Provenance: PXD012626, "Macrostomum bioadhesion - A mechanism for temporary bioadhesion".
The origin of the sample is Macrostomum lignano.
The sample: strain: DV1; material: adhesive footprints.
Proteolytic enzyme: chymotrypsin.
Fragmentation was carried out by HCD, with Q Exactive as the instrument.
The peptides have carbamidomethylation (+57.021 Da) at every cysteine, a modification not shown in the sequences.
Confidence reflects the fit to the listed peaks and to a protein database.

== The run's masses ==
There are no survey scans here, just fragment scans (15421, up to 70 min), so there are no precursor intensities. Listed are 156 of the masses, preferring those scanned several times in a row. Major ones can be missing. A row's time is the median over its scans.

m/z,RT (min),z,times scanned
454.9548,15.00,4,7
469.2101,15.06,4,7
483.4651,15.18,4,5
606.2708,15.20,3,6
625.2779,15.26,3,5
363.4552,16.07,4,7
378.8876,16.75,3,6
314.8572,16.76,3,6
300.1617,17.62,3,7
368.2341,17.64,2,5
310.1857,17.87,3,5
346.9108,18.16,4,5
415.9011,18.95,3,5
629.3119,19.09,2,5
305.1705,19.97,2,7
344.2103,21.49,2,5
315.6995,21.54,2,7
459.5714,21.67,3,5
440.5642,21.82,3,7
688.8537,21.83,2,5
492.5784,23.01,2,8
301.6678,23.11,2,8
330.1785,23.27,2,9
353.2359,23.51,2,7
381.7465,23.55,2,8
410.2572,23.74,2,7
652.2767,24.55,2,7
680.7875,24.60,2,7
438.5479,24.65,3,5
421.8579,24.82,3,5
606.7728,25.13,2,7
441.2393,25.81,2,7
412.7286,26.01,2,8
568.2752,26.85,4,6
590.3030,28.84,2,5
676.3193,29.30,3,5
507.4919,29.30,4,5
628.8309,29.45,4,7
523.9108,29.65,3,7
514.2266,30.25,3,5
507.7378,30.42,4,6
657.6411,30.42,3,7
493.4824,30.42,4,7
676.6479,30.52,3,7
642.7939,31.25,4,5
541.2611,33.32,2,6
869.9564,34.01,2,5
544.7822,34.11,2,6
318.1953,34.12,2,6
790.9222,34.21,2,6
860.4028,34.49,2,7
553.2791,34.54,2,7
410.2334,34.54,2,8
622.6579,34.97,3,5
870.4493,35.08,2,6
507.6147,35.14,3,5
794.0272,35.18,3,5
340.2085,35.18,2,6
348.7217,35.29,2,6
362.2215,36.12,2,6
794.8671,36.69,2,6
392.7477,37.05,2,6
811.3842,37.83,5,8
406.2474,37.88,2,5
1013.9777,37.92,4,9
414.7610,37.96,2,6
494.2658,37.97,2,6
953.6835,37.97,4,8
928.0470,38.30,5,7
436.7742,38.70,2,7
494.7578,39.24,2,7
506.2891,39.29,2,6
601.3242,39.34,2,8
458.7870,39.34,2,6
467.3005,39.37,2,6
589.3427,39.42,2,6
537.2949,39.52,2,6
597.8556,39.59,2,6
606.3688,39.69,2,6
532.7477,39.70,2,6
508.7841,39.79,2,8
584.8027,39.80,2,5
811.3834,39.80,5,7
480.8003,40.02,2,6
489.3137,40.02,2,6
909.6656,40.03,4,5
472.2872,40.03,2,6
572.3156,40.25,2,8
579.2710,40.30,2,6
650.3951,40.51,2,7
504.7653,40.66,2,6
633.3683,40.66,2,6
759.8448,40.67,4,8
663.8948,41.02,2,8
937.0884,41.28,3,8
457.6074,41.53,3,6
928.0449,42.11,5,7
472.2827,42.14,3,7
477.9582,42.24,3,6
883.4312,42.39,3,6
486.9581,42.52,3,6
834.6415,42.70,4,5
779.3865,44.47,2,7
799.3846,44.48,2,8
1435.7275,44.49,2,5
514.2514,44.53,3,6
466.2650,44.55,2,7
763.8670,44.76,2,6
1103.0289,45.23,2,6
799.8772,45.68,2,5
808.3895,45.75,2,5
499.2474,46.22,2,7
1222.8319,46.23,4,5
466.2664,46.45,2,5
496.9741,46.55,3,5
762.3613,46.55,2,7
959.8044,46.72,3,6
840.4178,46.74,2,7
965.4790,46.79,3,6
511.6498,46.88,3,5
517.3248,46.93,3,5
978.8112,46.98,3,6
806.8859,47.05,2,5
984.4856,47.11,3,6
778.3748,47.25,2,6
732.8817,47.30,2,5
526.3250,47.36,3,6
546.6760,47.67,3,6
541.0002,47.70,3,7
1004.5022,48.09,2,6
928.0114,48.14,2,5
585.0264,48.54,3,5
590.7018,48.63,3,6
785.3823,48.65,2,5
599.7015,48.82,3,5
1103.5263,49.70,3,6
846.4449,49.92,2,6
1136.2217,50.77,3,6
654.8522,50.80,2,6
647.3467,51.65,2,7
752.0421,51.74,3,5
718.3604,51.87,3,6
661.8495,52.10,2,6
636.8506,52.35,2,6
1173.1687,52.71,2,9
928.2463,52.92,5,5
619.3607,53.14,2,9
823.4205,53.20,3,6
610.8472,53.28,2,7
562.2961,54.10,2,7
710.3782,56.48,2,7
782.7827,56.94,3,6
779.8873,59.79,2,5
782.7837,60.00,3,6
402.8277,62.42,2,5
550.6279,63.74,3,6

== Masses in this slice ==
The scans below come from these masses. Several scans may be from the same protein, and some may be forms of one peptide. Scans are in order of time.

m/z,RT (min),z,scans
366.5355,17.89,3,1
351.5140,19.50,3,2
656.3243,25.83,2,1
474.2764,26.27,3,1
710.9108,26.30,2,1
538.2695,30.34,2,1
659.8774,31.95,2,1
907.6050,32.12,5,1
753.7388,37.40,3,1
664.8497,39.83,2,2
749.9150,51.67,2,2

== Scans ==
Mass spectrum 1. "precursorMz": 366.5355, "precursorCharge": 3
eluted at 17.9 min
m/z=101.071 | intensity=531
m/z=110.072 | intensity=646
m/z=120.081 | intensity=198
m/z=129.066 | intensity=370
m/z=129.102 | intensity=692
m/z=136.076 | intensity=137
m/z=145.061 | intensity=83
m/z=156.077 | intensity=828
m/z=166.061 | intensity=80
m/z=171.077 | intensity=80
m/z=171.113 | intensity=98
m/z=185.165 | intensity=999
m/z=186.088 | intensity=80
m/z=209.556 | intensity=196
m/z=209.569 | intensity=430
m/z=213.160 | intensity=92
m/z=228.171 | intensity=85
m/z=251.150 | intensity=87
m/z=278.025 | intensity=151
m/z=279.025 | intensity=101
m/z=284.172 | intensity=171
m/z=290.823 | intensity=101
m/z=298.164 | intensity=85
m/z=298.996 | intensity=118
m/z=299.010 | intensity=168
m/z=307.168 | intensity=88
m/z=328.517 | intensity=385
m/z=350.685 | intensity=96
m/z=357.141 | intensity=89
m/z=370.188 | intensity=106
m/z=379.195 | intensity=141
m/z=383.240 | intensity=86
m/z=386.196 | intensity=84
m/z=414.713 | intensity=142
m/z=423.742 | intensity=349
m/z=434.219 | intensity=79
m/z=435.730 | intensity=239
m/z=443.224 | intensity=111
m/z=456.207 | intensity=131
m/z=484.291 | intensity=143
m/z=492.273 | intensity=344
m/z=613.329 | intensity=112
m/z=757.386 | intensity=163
Call: VIGAGSETVKH, high
Source protein: VWFA domain-containing protein (A0A1I8G8D6)
Explained peaks:
  101.071 int(GA-CO)
  110.072 imm(H)
  129.066 int(GA)
  145.061 int(GS)
  156.077 y1
  171.113 int(IG)
  185.165 a2
  186.088 int(GAG)
  213.160 b2
  228.171 int(VK)
  284.172 y2
  298.164 y5-H2O 2+
  307.168 y5 2+
  350.685 y6 2+
  370.188 y7-H2O 2+
  379.195 y7 2+
  383.240 y3
  414.713 y8 2+
  434.219 y9-H2O 2+
  443.224 y9 2+
  484.291 y4
  613.329 y5
  757.386 y7

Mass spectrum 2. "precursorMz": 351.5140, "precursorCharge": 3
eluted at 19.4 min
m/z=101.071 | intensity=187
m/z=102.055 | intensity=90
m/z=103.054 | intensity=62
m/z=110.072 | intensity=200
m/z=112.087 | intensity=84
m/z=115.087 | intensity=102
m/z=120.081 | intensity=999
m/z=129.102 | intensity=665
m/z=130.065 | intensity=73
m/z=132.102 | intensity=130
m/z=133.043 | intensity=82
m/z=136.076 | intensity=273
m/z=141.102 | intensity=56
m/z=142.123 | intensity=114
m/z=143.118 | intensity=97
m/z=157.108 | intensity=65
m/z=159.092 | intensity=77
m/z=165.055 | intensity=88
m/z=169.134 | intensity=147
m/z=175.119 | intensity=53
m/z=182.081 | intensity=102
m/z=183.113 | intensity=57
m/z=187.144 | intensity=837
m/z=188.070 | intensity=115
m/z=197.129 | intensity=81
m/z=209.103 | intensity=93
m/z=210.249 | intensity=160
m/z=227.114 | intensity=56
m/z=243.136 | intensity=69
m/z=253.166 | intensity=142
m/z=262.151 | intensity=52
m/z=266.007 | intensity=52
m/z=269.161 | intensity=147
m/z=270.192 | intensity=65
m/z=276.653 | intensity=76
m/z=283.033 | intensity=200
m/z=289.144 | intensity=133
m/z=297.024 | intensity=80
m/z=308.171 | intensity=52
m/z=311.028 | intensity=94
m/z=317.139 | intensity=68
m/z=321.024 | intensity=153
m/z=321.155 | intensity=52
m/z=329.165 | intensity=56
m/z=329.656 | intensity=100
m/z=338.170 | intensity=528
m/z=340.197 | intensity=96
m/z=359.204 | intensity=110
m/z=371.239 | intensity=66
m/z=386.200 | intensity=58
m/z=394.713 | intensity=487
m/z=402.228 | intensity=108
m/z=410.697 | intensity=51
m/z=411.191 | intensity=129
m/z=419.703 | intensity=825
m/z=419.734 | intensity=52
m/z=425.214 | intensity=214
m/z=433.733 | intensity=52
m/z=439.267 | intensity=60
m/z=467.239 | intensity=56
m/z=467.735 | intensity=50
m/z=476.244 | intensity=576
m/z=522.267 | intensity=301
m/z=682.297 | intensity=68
Call: TIRCPSRY, high
Source protein: SUEL-type lectin domain-containing protein (A0A1I8JL43)
Explained peaks:
  112.087 imm(R-NH3)
  133.043 imm(C(cam))
  136.076 imm(Y)
  182.081 y1
  187.144 a2
  197.129 b2-H2O
  321.155 y2-NH3
  371.239 b3
  410.697 y6-H2O 2+
  411.191 y6-NH3 2+
  419.703 y6 2+
  425.214 y3
  467.239 y7-H2O 2+
  467.735 y7-NH3 2+
  476.244 y7 2+
  522.267 y4
  682.297 y5

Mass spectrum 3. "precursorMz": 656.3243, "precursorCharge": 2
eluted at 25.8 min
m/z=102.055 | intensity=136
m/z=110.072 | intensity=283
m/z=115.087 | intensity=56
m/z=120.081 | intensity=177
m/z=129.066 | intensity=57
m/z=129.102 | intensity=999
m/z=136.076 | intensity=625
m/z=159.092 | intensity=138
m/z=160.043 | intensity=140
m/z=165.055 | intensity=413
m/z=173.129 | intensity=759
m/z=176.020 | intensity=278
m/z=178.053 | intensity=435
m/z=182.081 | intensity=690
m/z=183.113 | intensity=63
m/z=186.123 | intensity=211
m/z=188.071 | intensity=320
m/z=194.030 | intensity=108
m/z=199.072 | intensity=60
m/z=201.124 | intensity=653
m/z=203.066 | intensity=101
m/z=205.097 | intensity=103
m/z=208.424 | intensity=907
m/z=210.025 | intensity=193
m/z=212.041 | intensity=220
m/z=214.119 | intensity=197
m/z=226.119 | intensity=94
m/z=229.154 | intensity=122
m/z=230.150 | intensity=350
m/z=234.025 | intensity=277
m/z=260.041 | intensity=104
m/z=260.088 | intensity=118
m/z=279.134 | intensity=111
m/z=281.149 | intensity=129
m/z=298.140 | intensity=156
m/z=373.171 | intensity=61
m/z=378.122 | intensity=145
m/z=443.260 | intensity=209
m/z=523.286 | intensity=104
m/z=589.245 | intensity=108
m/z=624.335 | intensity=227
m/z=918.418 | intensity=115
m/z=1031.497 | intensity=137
Call: ISDGSEVTKNVY, high
Source protein: VWFA domain-containing protein (A0A1I8G8D6)
Explained peaks:
  102.055 imm(E)
  136.076 imm(Y)
  173.129 a2
  182.081 y1
  183.113 b2-H2O
  201.124 b2
  260.088 int(SDG)
  281.149 y2
  298.140 b3-H2O
  373.171 b4
  443.260 int(VTKN)
  523.286 y4
  589.245 b6
  624.335 y5
  1031.497 b10

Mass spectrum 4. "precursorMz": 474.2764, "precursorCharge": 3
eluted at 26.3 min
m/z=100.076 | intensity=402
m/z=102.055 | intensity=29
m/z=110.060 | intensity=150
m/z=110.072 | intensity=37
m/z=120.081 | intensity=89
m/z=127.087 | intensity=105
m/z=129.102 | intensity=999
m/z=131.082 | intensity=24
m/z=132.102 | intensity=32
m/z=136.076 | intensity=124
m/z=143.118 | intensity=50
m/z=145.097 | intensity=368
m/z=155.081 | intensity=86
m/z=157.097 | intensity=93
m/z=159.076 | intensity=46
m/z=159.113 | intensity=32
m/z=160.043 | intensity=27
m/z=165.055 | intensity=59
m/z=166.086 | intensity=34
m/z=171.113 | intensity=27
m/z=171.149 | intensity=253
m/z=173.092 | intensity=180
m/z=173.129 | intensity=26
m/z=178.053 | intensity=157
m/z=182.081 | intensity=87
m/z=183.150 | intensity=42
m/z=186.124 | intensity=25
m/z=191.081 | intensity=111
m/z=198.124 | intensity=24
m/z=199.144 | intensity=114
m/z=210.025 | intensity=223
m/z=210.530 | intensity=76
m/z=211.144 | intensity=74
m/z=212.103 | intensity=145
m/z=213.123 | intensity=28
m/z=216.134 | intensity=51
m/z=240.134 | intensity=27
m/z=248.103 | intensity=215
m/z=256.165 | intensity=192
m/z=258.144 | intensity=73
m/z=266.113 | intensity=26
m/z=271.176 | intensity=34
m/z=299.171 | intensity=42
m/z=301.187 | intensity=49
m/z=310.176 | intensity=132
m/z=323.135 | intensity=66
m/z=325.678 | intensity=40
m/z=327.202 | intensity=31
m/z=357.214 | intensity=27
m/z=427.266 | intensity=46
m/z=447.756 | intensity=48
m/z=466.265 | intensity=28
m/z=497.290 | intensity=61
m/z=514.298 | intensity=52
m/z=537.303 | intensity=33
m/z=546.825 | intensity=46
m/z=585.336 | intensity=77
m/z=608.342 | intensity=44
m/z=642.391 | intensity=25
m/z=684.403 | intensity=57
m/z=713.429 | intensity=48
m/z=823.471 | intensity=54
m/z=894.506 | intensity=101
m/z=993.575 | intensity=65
Call: ATGVVVASKAAGVKY, high
Source protein: WSC domain-containing protein (BOX15_Mlig000253g7, A0A267FNB3)
Explained peaks:
  136.076 imm(Y)
  145.097 a2
  155.081 b2-H2O
  173.092 b2
  182.081 y1
  212.103 b3-H2O
  240.134 int(TGV-H2O)
  256.165 int(GVV)
  258.144 int(TGV)
  271.176 int(KAA)
  299.171 int(AAGV)
  310.176 y2
  357.214 int(TGVV)
  447.756 y9 2+
  466.265 y4
  497.290 y10 2+
  537.303 y5
  546.825 y11 2+
  608.342 y6
  823.471 y8
  894.506 y9
  993.575 y10

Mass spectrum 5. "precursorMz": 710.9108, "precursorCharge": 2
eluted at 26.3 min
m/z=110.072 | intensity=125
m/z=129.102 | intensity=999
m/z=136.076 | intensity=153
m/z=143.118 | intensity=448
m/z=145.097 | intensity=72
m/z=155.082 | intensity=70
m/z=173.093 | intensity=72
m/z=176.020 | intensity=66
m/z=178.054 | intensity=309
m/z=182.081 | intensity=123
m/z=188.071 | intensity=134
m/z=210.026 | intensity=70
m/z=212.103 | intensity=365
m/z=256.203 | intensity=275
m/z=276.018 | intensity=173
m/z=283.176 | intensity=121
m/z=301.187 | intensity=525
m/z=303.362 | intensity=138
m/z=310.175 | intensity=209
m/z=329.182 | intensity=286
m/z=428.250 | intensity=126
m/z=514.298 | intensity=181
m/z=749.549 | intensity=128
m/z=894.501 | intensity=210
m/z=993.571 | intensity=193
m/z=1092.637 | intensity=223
The same neutral mass as scan 4, in a different charge state and at about the same time. The peaks in common include that scan's b2, y1, y2, y9 and y10.
Call: ATGVVVASKAAGVKY, fairly high
Source protein: WSC domain-containing protein (BOX15_Mlig000253g7, A0A267FNB3)
Explained peaks:
  136.076 imm(Y)
  145.097 a2
  155.082 b2-H2O
  173.093 b2
  182.081 y1
  212.103 b3-H2O
  301.187 a4
  310.175 y2
  329.182 b4
  428.250 b5
  894.501 y9
  993.571 y10
  1092.637 y11

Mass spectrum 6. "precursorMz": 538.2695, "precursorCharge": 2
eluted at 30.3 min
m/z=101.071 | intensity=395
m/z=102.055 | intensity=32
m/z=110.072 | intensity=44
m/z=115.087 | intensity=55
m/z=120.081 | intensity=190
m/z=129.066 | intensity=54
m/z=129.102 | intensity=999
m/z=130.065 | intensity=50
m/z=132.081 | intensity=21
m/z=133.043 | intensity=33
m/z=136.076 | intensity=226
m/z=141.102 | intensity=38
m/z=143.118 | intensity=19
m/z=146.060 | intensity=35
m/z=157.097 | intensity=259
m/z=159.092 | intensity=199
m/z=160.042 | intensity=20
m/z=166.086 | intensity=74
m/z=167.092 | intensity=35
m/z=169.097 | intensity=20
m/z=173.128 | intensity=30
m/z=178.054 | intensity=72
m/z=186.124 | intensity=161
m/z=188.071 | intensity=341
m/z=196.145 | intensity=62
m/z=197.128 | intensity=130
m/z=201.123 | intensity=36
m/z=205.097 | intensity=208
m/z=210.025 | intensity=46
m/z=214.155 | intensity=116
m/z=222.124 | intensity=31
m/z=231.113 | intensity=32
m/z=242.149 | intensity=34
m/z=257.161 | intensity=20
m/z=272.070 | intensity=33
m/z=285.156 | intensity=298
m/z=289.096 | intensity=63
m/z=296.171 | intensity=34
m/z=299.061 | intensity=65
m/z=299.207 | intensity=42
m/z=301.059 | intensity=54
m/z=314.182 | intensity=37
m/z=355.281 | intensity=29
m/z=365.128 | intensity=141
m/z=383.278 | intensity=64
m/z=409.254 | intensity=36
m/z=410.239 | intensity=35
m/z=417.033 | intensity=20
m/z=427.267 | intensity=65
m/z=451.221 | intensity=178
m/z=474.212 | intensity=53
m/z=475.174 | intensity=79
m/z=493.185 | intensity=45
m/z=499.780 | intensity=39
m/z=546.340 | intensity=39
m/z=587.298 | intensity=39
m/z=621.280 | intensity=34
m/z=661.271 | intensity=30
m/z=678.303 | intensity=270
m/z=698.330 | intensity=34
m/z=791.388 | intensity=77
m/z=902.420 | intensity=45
Call: GVQIGKQCW, high
Source protein: WSC domain-containing protein (BOX15_Mlig000253g7, A0A267FNB3)
Explained peaks:
  101.071 imm(Q)
  129.102 a2
  133.043 imm(C(cam))
  157.097 b2
  159.092 imm(W)
  186.124 int(GK)
  205.097 y1
  214.155 int(QI-CO)
  242.149 int(QI)
  257.161 a3
  285.156 b3
  289.096 int(QC)
  299.207 int(IGK)
  314.182 int(GKQ)
  365.128 y2
  427.267 int(QIGK)
  474.212 int(GKQC)
  475.174 y3-H2O
  493.185 y3
  621.280 y4
  661.271 y5-NH3
  678.303 y5
  791.388 y6
  902.420 y7-NH3

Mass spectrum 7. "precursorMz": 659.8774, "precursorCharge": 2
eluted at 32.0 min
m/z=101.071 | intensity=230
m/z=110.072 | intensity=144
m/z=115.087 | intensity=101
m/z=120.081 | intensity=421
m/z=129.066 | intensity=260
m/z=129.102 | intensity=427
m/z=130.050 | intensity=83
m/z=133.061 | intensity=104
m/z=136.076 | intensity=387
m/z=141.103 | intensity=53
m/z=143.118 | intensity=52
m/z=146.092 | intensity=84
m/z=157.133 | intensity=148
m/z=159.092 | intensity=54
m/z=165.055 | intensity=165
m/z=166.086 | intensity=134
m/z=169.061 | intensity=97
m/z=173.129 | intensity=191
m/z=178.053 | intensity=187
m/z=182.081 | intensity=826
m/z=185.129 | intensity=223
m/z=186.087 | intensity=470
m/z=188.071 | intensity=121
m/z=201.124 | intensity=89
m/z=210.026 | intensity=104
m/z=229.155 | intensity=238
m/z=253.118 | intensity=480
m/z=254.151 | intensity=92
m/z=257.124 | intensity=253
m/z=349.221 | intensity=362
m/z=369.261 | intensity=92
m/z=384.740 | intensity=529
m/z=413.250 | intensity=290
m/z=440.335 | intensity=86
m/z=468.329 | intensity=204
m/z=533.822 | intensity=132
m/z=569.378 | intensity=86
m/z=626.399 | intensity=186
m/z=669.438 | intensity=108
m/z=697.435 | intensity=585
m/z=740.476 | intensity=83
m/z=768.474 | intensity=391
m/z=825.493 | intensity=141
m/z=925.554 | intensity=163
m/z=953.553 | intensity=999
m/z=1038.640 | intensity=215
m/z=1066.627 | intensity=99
Call: RVLVTGAAGQIAY, high
Source protein: Malate dehydrogenase (A0A1I8HCV7)
Explained peaks:
  101.071 imm(Q)
  129.066 int(GA)
  136.076 imm(Y)
  157.133 int(IA-CO)
  173.129 int(VT-CO)
  182.081 y1
  185.129 int(IA)
  186.087 int(GQ)
  201.124 int(VT)
  253.118 y2
  257.124 int(AGQ)
  349.221 b7 2+
  369.261 b3
  384.740 b8 2+
  413.250 b9 2+
  440.335 a4
  468.329 b4
  533.822 b11 2+
  569.378 b5
  626.399 b6
  669.438 a7
  697.435 b7
  740.476 a8
  768.474 b8
  825.493 b9
  925.554 a10
  953.553 b10
  1038.640 a11
  1066.627 b11

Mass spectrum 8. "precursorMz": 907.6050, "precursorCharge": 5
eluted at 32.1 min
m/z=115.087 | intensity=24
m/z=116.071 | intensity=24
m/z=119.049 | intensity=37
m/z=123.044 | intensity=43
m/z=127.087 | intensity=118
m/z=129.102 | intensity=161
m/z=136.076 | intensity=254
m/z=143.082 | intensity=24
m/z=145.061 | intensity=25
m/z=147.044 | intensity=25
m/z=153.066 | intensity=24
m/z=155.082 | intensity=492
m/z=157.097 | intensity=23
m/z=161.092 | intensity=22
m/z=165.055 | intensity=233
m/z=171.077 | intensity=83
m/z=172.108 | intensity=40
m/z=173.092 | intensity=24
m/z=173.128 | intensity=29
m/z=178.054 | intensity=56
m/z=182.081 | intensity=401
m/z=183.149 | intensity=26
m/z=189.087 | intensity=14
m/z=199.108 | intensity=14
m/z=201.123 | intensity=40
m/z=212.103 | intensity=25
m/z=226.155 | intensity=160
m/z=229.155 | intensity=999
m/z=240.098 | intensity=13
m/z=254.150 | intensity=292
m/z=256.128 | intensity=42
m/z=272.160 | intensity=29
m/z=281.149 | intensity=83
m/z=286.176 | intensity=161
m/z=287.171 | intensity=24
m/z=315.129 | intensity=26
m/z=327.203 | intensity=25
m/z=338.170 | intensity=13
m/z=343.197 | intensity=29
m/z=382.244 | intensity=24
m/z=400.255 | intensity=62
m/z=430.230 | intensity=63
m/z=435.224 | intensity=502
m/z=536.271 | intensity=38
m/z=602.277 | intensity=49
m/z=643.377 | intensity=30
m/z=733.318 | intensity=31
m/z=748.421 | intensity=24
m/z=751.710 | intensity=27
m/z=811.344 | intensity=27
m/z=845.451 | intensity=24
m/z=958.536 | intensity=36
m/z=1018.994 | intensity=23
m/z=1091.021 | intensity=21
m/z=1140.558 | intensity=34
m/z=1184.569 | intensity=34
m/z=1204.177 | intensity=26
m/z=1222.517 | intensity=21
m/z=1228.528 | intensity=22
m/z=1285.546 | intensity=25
Call: unknown

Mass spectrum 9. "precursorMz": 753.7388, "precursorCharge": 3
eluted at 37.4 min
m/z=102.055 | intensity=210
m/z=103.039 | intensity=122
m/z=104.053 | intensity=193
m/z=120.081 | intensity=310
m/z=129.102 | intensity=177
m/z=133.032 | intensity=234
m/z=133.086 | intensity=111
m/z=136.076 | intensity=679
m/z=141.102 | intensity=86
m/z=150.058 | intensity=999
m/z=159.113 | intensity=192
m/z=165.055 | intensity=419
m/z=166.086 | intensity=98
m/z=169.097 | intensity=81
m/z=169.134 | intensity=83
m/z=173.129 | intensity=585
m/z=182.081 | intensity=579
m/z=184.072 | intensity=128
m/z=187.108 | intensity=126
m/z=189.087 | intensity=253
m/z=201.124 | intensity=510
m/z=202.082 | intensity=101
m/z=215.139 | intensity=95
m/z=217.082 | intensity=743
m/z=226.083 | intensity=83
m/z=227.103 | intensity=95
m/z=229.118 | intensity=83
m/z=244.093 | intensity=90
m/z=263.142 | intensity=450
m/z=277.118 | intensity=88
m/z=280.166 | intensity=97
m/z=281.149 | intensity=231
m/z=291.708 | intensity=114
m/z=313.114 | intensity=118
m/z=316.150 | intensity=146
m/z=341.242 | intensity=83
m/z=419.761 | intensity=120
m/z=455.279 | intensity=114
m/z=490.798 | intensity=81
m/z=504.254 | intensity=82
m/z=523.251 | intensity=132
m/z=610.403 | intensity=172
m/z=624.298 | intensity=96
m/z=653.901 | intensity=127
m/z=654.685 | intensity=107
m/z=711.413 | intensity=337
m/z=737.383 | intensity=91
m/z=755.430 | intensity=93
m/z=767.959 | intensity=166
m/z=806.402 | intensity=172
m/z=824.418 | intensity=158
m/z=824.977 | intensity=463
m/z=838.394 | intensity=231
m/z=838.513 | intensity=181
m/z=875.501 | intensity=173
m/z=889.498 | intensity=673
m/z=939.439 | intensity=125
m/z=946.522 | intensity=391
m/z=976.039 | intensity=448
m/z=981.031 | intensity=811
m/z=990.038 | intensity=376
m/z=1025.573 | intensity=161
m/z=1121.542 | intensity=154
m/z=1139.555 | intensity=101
Call: IIRNIVEAAAVRDINENSVY, high
Source protein: 40S ribosomal protein S26 (BOX15_Mlig020824g1, A0A267E2C9)
Explained peaks:
  102.055 imm(E)
  136.076 imm(Y)
  182.081 y1
  281.149 y2
  419.761 b7 2+
  455.279 b8 2+
  490.798 b9 2+
  610.403 b5
  653.901 b12 2+
  711.413 b13 2+
  767.959 b14 2+
  824.977 b15 2+
  838.394 y7
  838.513 b7
  889.498 b16 2+
  946.522 b17 2+
  981.031 b18-H2O 2+
  990.038 b18 2+

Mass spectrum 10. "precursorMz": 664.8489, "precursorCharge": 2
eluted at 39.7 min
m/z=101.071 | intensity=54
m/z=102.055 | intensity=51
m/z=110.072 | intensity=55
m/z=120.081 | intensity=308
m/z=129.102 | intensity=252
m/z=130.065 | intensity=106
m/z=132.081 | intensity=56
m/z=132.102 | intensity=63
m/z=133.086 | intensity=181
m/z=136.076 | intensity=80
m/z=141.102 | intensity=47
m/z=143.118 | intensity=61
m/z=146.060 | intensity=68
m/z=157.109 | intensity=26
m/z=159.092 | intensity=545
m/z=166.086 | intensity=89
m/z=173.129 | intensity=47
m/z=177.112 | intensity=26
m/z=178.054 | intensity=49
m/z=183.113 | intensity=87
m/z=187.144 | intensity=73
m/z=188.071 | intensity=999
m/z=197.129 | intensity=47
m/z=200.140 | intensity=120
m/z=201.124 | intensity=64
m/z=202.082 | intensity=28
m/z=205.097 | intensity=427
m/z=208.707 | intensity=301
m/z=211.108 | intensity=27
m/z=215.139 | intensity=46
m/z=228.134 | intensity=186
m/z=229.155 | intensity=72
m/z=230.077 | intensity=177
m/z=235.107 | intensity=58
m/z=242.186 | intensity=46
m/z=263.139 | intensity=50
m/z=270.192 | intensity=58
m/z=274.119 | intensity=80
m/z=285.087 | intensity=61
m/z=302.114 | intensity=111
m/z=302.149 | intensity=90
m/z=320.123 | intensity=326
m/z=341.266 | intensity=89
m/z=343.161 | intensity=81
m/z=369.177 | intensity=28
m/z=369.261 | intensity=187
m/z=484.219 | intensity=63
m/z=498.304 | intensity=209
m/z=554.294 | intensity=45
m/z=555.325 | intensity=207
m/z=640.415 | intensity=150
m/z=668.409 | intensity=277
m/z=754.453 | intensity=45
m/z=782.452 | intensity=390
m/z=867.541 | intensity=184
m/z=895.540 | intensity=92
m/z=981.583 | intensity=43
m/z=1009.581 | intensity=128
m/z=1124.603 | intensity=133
Call: RIVEGLNLNDW, high
Source protein: Malate dehydrogenase (A0A1I8HCV7)
Explained peaks:
  102.055 imm(E)
  159.092 imm(W)
  200.140 int(LN-CO)
  202.082 int(ND-CO)
  205.097 y1
  228.134 int(LN)
  230.077 int(ND)
  270.192 b2
  302.114 y2-H2O
  320.123 y2
  341.266 a3
  343.161 int(LND)
  369.261 b3
  498.304 b4
  554.294 b10-NH3 2+
  555.325 b5
  640.415 a6
  668.409 b6
  754.453 a7
  782.452 b7
  867.541 a8
  895.540 b8
  981.583 a9
  1009.581 b9
  1124.603 b10

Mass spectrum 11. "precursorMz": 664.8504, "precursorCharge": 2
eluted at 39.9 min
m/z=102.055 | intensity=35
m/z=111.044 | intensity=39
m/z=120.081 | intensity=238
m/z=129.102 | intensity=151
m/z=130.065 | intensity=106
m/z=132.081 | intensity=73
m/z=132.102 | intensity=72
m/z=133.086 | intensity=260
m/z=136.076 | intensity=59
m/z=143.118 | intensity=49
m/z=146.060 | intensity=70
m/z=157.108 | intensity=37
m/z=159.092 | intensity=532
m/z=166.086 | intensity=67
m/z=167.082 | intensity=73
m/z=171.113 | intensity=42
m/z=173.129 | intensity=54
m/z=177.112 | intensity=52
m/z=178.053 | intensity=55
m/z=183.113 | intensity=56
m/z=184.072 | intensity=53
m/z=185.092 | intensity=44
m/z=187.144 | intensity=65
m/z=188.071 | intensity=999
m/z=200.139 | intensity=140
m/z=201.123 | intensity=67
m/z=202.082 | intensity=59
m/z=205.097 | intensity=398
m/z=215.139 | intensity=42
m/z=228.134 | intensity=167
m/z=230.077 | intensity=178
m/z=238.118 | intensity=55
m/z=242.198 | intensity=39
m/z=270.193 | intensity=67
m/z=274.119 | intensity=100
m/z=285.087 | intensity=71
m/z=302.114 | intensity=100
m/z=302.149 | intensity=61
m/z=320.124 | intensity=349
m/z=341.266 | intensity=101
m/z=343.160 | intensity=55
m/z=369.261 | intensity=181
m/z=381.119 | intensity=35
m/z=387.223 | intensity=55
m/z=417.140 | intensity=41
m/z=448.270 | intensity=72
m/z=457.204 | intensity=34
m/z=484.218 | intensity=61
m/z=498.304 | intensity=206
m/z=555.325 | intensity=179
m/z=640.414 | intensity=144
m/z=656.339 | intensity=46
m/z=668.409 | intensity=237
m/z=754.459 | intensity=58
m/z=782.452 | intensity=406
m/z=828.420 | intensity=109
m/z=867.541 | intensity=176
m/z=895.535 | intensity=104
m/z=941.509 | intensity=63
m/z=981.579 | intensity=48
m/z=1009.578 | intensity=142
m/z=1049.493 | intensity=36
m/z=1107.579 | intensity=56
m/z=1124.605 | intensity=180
Same precursor as scan 10 and at about the same time. Recurring here: that scan's b5, b6, b7, b8, b9, b10, y1 and y2.
Call: RIVEGLNLNDW, high
Source protein: Malate dehydrogenase (A0A1I8HCV7)
Explained peaks:
  102.055 imm(E)
  143.118 int(GL-CO)
  159.092 imm(W)
  171.113 int(GL)
  200.139 int(LN-CO)
  202.082 int(ND-CO)
  205.097 y1
  228.134 int(LN)
  230.077 int(ND)
  242.198 a2
  270.193 b2
  302.114 y2-H2O
  320.124 y2
  341.266 a3
  343.160 int(LND)
  369.261 b3
  417.140 y3-NH3
  448.270 b8 2+
  457.204 int(NLND)
  498.304 b4
  555.325 b5
  640.414 a6
  656.339 precursor-NH3 2+
  668.409 b6
  754.459 a7
  782.452 b7
  867.541 a8
  895.535 b8
  981.579 a9
  1009.578 b9
  1107.579 b10-NH3
  1124.605 b10

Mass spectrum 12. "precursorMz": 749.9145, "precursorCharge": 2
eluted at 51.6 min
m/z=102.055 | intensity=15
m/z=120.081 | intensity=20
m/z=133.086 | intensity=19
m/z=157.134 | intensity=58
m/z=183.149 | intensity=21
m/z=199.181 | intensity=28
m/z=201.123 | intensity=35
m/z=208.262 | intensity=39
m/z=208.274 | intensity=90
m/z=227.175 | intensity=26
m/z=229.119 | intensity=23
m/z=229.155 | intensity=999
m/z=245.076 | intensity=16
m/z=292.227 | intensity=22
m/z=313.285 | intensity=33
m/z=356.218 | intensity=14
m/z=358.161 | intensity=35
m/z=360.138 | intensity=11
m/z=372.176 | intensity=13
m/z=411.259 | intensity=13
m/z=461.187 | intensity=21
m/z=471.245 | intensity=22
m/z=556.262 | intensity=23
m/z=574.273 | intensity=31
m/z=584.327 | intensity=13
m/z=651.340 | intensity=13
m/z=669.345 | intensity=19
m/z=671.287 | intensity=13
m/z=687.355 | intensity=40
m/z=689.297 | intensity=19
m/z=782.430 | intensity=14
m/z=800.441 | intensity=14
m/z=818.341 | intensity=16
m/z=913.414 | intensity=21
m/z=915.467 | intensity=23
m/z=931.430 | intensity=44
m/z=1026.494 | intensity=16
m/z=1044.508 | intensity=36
Call: IITTEELDELIPL, high
Source protein: VWFA domain-containing protein (A0A1I8G8D6)
Explained peaks:
  102.055 imm(E)
  199.181 a2
  201.123 int(LD-CO)
  227.175 b2
  229.119 int(LD)
  229.155 y2
  245.076 int(DE)
  356.218 int(ELI)
  358.161 int(ELD)
  360.138 int(TEE)
  372.176 int(EEL)
  411.259 b4-H2O
  461.187 int(TTEE)
  471.245 int(LDEL)
  669.345 b6-H2O
  687.355 b6
  782.430 b7-H2O
  800.441 b7
  915.467 b8
  1026.494 b9-H2O
  1044.508 b9

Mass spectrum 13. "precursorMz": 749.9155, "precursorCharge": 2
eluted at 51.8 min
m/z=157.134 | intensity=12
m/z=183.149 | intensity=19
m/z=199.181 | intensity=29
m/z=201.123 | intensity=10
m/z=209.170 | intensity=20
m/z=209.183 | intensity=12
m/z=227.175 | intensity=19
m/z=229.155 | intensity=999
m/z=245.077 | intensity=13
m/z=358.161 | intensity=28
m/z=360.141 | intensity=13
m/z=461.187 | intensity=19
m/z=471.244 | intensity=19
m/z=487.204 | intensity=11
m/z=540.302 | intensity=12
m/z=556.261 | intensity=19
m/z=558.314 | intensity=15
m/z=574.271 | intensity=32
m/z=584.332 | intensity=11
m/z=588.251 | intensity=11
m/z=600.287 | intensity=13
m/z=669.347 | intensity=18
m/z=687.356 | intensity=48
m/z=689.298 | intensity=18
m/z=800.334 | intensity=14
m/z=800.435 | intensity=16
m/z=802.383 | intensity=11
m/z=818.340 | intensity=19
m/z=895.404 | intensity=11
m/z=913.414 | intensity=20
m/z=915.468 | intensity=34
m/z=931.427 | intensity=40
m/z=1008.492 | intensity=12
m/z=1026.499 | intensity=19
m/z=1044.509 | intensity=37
Same precursor as scan 12 and at about the same time. The peaks in common include scan 12's b2, b6, b7, b8, b9 and y2.
Call: IITTEELDELIPL, high
Source protein: VWFA domain-containing protein (A0A1I8G8D6)
Explained peaks:
  199.181 a2
  227.175 b2
  229.155 y2
  245.077 int(DE)
  358.161 int(ELD)
  360.141 int(TEE)
  461.187 int(TTEE)
  471.244 int(LDEL)
  487.204 int(EELD)
  540.302 b5-H2O
  558.314 b5
  669.347 b6-H2O
  687.356 b6
  800.435 b7
  915.468 b8
  1026.499 b9-H2O
  1044.509 b9

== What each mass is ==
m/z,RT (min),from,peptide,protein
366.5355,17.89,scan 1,VIGAGSETVKH,VWFA domain-containing protein (A0A1I8G8D6)
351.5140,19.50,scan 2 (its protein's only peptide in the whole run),TIRCPSRY,SUEL-type lectin domain-containing protein (A0A1I8JL43) (rests on one peptide)
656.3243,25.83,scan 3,ISDGSEVTKNVY,VWFA domain-containing protein (A0A1I8G8D6)
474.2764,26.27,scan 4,ATGVVVASKAAGVKY,WSC domain-containing protein (A0A267FNB3)
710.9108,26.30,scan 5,ATGVVVASKAAGVKY,WSC domain-containing protein (A0A267FNB3)
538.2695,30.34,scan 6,GVQIGKQCW,WSC domain-containing protein (A0A267FNB3)
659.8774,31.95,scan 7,RVLVTGAAGQIAY,Malate dehydrogenase (A0A1I8HCV7)
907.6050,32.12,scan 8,unknown,-
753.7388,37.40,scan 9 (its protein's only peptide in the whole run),IIRNIVEAAAVRDINENSVY,40S ribosomal protein S26 (A0A267E2C9) (rests on one peptide)
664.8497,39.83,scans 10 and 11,RIVEGLNLNDW,Malate dehydrogenase (A0A1I8HCV7)
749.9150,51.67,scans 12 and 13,IITTEELDELIPL,VWFA domain-containing protein (A0A1I8G8D6)

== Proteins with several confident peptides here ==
- Scans 1, 3, 12 and 13: 3 peptides of VWFA domain-containing protein (A0A1I8G8D6). These scans cover residues 3972-3984, 4014-4024 and 4117-4128 of its 6131 residues.
- Scans 4, 5 and 6: 2 peptides of WSC domain-containing protein (BOX15_Mlig000253g7, A0A267FNB3). These scans cover residues 137-145 and 381-395 of its 1315 residues.
- Scans 7, 10 and 11: 2 peptides of Malate dehydrogenase (A0A1I8HCV7). These scans cover residues 3-15 and 296-306 of its 331 residues.